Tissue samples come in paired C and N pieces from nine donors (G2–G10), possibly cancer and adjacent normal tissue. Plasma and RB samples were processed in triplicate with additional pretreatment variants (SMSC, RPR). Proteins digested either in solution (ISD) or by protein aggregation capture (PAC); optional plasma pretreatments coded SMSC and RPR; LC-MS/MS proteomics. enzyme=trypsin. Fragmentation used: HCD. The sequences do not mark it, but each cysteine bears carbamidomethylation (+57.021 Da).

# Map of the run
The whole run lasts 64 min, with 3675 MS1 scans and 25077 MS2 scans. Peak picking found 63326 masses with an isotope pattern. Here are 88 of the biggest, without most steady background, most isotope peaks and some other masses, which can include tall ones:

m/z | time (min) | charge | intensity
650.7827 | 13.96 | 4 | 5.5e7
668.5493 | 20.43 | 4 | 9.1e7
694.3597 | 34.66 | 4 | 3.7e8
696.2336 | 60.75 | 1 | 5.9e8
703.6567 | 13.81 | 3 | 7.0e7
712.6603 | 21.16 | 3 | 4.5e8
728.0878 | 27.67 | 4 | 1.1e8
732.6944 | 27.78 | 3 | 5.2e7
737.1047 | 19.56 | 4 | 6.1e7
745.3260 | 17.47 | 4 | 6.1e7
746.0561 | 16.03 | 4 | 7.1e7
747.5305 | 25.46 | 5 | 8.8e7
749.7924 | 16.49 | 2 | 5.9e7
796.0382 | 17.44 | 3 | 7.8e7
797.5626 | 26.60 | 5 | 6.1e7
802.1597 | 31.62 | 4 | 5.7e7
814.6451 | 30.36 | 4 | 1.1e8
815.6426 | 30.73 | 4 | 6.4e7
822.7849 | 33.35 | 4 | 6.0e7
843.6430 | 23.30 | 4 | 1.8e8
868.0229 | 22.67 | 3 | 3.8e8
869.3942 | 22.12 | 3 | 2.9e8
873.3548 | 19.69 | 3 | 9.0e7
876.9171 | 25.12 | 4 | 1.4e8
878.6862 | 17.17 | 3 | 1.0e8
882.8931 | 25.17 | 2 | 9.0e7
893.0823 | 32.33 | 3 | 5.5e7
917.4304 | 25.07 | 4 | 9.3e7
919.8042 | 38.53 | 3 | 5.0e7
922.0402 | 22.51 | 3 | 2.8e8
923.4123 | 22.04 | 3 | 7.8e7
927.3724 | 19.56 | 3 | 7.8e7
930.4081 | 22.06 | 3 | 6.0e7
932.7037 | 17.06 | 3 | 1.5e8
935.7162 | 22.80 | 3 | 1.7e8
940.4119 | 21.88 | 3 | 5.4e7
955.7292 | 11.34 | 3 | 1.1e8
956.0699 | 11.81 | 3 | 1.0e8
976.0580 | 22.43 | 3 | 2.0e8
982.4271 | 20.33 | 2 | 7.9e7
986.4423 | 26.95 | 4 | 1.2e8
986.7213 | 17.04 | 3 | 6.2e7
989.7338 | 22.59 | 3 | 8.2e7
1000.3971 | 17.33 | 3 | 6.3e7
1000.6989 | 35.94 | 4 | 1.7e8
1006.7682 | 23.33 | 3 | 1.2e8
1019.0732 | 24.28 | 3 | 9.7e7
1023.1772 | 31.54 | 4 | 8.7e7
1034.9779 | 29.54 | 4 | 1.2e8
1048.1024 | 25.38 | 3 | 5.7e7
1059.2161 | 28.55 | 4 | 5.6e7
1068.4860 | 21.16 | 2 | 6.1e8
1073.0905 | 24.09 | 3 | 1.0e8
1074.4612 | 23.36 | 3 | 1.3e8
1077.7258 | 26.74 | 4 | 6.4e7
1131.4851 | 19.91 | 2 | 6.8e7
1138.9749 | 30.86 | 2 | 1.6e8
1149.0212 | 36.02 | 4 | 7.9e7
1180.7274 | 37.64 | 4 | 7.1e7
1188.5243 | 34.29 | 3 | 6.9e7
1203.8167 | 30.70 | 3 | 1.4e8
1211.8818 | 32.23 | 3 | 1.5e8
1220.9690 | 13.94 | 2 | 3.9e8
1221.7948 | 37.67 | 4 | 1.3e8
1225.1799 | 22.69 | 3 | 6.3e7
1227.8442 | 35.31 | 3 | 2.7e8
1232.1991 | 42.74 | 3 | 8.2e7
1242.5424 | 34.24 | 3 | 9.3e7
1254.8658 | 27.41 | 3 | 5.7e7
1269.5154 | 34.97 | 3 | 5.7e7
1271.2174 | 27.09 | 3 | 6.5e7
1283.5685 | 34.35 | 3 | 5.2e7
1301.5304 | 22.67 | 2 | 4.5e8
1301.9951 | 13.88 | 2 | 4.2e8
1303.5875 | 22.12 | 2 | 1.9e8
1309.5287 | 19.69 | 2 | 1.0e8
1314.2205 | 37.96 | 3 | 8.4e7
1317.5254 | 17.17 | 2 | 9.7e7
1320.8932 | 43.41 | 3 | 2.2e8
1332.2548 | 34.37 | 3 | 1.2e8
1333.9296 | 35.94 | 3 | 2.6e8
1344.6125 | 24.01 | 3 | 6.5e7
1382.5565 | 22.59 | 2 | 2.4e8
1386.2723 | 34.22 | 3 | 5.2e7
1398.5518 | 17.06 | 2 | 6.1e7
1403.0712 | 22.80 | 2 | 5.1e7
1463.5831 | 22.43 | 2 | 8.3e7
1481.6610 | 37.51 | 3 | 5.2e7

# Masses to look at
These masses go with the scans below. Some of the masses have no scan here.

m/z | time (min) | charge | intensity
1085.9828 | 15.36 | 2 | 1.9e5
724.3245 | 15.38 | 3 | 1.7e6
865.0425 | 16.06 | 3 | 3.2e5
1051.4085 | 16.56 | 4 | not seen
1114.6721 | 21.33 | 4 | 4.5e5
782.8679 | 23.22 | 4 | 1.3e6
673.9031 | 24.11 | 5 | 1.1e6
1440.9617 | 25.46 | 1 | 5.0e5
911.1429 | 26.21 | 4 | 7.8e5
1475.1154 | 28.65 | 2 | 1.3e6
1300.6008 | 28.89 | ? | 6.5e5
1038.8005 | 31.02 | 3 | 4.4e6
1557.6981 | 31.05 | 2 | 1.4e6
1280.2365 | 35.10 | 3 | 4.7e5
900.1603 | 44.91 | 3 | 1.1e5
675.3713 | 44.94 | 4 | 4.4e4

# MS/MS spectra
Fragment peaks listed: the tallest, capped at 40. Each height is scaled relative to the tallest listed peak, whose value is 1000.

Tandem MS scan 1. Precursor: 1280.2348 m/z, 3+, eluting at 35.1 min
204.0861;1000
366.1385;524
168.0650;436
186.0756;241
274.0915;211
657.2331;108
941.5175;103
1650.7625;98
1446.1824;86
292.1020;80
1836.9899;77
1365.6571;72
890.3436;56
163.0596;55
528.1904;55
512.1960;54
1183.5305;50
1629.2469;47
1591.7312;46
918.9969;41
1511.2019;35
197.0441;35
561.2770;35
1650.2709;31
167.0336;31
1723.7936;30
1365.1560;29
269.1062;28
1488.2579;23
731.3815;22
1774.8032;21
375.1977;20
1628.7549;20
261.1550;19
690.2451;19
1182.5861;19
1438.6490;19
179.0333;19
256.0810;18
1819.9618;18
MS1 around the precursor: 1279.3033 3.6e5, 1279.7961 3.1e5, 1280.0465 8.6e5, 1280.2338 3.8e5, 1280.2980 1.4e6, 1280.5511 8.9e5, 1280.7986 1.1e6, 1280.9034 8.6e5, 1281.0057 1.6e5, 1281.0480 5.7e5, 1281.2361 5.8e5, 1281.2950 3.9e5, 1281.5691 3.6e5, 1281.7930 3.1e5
Ranked matches: no peptide assigned

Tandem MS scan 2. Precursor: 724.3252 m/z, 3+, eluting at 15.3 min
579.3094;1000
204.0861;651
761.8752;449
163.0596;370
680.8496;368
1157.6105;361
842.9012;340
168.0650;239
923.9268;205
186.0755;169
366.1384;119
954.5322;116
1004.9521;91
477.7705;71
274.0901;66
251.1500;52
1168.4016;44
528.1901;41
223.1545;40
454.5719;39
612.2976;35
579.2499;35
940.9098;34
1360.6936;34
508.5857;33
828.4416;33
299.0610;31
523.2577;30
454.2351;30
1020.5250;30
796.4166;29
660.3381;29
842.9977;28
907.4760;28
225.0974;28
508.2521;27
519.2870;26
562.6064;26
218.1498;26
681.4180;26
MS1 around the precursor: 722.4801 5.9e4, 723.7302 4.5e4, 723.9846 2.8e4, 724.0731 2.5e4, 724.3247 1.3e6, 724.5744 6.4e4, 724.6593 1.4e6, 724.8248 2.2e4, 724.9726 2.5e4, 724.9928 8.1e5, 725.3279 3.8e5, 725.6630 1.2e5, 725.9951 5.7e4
Ranked matches:
* HLN(HexNAc2Hex5)GTITAK (confidence 0.90)
Annotation: 168.0650 ox HexNAc-2H2O; 186.0755 ox HexNAc-H2O; 204.0861 ox HexNAc; 218.1498 y2; 223.1545 a2; 251.1500 b2; 366.1384 ox HexHexNAc; 454.2351 Y2^3; 454.5719 Y2^3 M+1; 477.7705 Y0^2; 508.2521 Y3^3; 508.5857 Y3^3 M+1; 523.2577 b5; 528.1901 ox Hex2HexNAc; 579.3094 Y1^2; 680.8496 Y2^2; 761.8752 Y3^2; 842.9012 Y4^2; 923.9268 Y5^2; 954.5322 Y0; 1157.6105 Y1; 1360.6936 Y2

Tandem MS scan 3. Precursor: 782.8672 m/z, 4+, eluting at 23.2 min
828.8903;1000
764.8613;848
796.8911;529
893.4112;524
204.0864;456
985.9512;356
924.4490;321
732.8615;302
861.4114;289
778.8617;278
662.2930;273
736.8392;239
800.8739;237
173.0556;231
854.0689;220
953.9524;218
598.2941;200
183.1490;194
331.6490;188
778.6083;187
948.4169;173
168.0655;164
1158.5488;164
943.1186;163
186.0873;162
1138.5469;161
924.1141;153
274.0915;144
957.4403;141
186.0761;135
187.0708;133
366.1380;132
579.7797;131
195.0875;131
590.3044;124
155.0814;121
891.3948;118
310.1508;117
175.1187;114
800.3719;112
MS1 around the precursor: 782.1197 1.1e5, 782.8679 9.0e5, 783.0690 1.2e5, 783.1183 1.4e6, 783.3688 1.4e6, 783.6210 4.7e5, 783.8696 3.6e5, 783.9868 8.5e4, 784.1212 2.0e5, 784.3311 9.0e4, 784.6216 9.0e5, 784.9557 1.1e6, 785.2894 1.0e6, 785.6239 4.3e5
Ranked matches:
* GDEGPIGHQGPIGQEGAP(ox)GRP(ox)GSP(ox)GLP(ox)GM(ox)P(ox)GR (confidence 0.35)
* none of these (confidence 0.65)
Annotation: 155.0814 int. GP; 173.0556 b2; 175.1187 y1; 186.0873 int. QG; 187.0708 int. EG; 195.0875 int. GH; 331.6490 y6^2; 579.7797 b12^2; 590.3044 int. PIGHQG; 598.2941 y6-64; 662.2930 y6; 732.8615 y15-64^2; 736.8392 b15^2; 764.8613 y15^2; 778.6083 precursor-17^4; 778.8617 precursor-17^4 M+1; 796.8911 y17-64^2; 800.3719 y16^2; 800.8739 b17^2; 828.8903 y17^2; 854.0689 y26^3; 861.4114 y18-64^2; 891.3948 b9; 893.4112 y18^2; 924.1141 y28^3; 924.4490 y28^3 M+1; 943.1186 y29^3; 948.4169 b10; 953.9524 y20-64^2; 957.4403 y19^2; 985.9512 y20^2; 1138.5469 y12-64; 1158.5488 b12

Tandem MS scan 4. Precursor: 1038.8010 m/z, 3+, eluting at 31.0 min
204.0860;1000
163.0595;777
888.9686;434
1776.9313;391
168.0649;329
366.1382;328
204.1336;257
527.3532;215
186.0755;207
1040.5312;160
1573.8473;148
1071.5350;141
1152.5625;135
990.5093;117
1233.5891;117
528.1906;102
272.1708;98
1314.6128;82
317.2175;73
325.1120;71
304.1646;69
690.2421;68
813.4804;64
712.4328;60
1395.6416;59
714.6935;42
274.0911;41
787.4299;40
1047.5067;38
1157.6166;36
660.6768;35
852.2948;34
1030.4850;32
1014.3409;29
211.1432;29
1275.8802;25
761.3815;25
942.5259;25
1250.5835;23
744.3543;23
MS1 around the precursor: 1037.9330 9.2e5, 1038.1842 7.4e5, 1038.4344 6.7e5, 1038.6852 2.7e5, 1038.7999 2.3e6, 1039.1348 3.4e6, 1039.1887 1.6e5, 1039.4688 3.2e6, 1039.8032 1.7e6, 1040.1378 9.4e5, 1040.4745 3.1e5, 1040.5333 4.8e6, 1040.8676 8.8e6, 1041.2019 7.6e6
Ranked matches:
* GVFITNETGQPLIGK, glycosylated (about 1541 Da of glycan, composition uncertain) (confidence 0.90)
Annotation: 168.0649 ox HexNAc-2H2O; 186.0755 ox HexNAc-H2O; 204.0860 ox HexNAc; 204.1336 y2; 211.1432 int. PL; 304.1646 b3; 317.2175 y3; 366.1382 ox HexHexNAc; 527.3532 y5; 528.1906 ox Hex2HexNAc; 660.6768 Y2^3; 712.4328 y7; 714.6935 Y3^3; 744.3543 b7-17; 761.3815 b7; 787.4299 Y0^2; 813.4804 y8; 888.9686 Y1^2; 942.5259 y9; 990.5093 Y2^2; 1030.4850 b10-17; 1047.5067 b10; 1071.5350 Y3^2; 1152.5625 Y4^2; 1157.6166 y11; 1233.5891 Y5^2; 1573.8473 Y0; 1776.9313 Y1

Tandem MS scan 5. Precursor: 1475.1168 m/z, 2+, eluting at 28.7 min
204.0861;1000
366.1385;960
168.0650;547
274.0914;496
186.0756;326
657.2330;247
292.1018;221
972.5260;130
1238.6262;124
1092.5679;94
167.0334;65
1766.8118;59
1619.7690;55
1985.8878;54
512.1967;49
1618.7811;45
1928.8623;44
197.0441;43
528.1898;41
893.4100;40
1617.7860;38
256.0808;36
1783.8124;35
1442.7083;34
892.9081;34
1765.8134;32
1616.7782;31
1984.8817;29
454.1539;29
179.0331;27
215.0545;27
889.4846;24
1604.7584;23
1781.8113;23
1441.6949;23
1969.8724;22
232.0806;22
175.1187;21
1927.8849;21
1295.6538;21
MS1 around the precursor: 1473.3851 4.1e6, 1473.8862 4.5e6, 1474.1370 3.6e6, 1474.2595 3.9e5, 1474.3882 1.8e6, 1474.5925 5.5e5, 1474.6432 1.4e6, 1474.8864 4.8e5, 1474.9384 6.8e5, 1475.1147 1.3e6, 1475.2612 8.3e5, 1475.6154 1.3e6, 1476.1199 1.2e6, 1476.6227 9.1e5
Ranked matches: none found

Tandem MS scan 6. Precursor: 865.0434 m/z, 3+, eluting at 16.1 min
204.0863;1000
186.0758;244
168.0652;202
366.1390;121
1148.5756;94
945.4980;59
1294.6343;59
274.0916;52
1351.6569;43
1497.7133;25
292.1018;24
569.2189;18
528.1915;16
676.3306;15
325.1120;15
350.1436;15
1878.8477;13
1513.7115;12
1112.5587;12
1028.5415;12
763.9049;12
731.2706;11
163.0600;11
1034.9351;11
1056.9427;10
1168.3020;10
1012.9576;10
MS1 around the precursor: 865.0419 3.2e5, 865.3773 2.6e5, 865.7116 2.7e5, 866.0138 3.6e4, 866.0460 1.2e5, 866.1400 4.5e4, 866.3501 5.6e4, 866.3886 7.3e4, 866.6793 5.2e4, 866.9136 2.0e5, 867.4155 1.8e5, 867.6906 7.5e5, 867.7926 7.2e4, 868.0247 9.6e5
Ranked matches: no reliable match

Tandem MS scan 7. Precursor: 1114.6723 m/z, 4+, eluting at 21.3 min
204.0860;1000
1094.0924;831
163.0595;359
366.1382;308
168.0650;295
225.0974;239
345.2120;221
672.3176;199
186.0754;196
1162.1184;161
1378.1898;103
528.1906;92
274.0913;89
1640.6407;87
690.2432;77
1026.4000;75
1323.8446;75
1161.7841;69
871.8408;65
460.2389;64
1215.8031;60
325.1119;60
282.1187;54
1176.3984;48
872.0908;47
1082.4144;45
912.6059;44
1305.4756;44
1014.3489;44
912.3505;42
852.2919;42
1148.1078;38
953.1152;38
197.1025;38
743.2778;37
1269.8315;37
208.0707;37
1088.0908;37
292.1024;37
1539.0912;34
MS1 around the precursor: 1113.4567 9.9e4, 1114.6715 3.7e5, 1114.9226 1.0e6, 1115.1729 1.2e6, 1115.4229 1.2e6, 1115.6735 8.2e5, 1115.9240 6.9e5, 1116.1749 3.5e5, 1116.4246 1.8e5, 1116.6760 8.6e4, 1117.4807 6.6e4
Ranked matches:
* SHGCTAEGLCCHSECLGNCSQPDDPTK, glycosylated (about 1378 Da of glycan, composition uncertain) (confidence 0.90)
Annotation: 168.0650 ox HexNAc-2H2O; 186.0754 ox HexNAc-H2O; 197.1025 a2; 204.0860 ox HexNAc; 225.0974 b2; 282.1187 b3; 345.2120 y3; 366.1382 ox HexHexNAc; 460.2389 y4; 528.1906 ox Hex2HexNAc; 672.3176 y6; 743.2778 b7; 1026.4000 Y0^3; 1094.0924 Y1^3; 1161.7841 Y2^3; 1162.1184 Y2^3 M+1; 1215.8031 Y3^3; 1323.8446 Y5^3; 1539.0912 Y0^2; 1640.6407 Y1^2

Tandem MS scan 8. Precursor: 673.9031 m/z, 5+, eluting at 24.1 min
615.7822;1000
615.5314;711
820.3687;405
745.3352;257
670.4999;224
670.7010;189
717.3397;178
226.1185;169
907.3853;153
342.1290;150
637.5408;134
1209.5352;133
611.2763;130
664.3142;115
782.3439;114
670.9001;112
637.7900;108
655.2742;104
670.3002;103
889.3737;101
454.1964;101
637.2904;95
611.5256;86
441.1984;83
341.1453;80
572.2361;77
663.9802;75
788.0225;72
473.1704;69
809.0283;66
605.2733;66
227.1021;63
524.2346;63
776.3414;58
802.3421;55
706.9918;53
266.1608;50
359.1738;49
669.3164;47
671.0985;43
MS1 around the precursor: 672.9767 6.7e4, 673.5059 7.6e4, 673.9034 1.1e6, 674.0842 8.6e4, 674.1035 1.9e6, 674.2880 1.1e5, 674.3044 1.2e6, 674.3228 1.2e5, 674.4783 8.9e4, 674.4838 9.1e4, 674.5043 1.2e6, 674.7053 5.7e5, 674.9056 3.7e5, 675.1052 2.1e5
Ranked matches:
* MPEDVTFSPQDETQTANHKPEEHPEENTK (confidence 0.90)
Annotation: 341.1453 int. PQD; 342.1290 int. PED; 359.1738 y6^2; 441.1984 int. PEDV; 473.1704 b4; 572.2361 b5; 605.2733 y10^2; 655.2742 b6-18; 663.9802 y17^3; 664.3142 y17^3 M+1; 669.3164 y11^2; 670.3002 precursor-18^5; 670.4999 precursor-17^5; 670.7010 precursor-17^5 M+1; 670.9001 precursor-17^5 M+2; 671.0985 precursor-17^5 M+3; 706.9918 y18^3; 717.3397 y6; 745.3352 y19^3; 788.0225 y20^3; 802.3421 b7-18; 889.3737 b8-18; 907.3853 b8; 1209.5352 y10

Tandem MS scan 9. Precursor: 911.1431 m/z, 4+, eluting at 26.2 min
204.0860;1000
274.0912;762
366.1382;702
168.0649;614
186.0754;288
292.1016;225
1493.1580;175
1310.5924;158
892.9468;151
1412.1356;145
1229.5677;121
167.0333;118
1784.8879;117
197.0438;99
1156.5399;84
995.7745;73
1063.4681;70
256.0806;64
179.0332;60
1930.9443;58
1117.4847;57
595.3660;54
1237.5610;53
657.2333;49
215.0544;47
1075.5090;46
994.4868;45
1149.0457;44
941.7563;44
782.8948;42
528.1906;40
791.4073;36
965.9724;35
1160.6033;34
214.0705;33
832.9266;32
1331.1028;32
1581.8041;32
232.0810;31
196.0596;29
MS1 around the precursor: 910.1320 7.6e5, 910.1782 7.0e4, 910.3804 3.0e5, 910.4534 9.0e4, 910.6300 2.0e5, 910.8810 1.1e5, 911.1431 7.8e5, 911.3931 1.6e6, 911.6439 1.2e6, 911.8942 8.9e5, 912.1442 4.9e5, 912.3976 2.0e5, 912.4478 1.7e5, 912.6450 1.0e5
Ranked matches: none found

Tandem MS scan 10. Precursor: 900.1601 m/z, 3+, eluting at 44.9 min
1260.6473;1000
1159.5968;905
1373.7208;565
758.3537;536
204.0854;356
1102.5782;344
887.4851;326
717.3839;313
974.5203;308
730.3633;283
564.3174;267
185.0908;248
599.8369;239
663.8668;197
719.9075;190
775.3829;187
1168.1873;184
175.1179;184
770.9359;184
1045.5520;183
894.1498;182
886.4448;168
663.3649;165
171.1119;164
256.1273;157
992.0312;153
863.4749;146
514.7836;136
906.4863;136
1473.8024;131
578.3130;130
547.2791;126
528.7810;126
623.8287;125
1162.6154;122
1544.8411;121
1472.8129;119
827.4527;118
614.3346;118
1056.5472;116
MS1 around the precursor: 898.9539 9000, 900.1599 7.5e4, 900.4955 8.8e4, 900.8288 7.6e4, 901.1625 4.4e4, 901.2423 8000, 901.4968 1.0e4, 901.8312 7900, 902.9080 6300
Ranked matches:
* (ac)-AAACRSVKGLVAVITGGASGLGLATAER (confidence 0.99)
Annotation: 171.1119 int. GL; 175.1179 y1; 185.0908 b2; 256.1273 b3; 528.7810 b10^2; 547.2791 y5; 578.3130 b11^2; 663.3649 b13^2; 663.8668 b13^2 M+1; 717.3839 y7; 719.9075 b14^2; 730.3633 a7; 758.3537 b7; 827.4527 b17^2; 886.4448 b8; 887.4851 y9; 894.1498 precursor-18^3; 906.4863 b19^2; 974.5203 y10; 1045.5520 y11; 1056.5472 b10; 1102.5782 y12; 1159.5968 y13; 1260.6473 y14; 1373.7208 y15; 1472.8129 y16

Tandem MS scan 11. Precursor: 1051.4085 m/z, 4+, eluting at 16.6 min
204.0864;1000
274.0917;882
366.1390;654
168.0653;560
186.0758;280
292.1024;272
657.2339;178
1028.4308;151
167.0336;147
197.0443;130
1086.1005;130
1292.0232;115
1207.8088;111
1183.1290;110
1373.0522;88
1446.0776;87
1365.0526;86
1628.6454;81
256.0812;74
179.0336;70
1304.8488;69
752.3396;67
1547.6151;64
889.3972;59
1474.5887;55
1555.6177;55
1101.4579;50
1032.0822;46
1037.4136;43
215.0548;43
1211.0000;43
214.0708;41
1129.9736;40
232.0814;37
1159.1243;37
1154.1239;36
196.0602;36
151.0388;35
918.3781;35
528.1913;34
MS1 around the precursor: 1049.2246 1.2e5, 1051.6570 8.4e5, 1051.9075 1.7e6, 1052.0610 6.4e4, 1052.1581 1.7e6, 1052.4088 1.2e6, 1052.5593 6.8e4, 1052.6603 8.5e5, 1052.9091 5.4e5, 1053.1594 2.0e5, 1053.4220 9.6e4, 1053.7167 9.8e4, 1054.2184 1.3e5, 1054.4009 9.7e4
Ranked matches: no peptide assigned

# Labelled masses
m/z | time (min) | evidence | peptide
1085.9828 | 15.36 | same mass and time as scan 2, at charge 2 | HLN(HexNAc2Hex5)GTITAK
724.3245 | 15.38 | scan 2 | HLN(HexNAc2Hex5)GTITAK
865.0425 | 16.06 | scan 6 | no label
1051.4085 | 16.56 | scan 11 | no label
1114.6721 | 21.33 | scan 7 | SHGCTAEGLCCHSECLGNCSQPDDPTK carrying about 1378 Da of N-glycan of unsettled composition
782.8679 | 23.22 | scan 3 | GDEGPIGHQGPIGQEGAP(ox)GRP(ox)GSP(ox)GLP(ox)GM(ox)P(ox)GR (only a guess)
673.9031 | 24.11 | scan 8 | MPEDVTFSPQDETQTANHKPEEHPEENTK
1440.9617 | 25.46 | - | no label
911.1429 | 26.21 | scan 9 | no label
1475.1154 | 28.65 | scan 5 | no label
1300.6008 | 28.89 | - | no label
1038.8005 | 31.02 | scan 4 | GVFITNETGQPLIGK with an N-glycan of about 1541 Da, composition not settled
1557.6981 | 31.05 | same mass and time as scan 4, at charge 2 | GVFITNETGQPLIGK plus an N-glycan near 1541 Da; its composition is open
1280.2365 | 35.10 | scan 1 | no label
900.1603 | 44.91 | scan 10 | (ac)-AAACRSVKGLVAVITGGASGLGLATAER
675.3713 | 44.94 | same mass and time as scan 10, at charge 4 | (ac)-AAACRSVKGLVAVITGGASGLGLATAER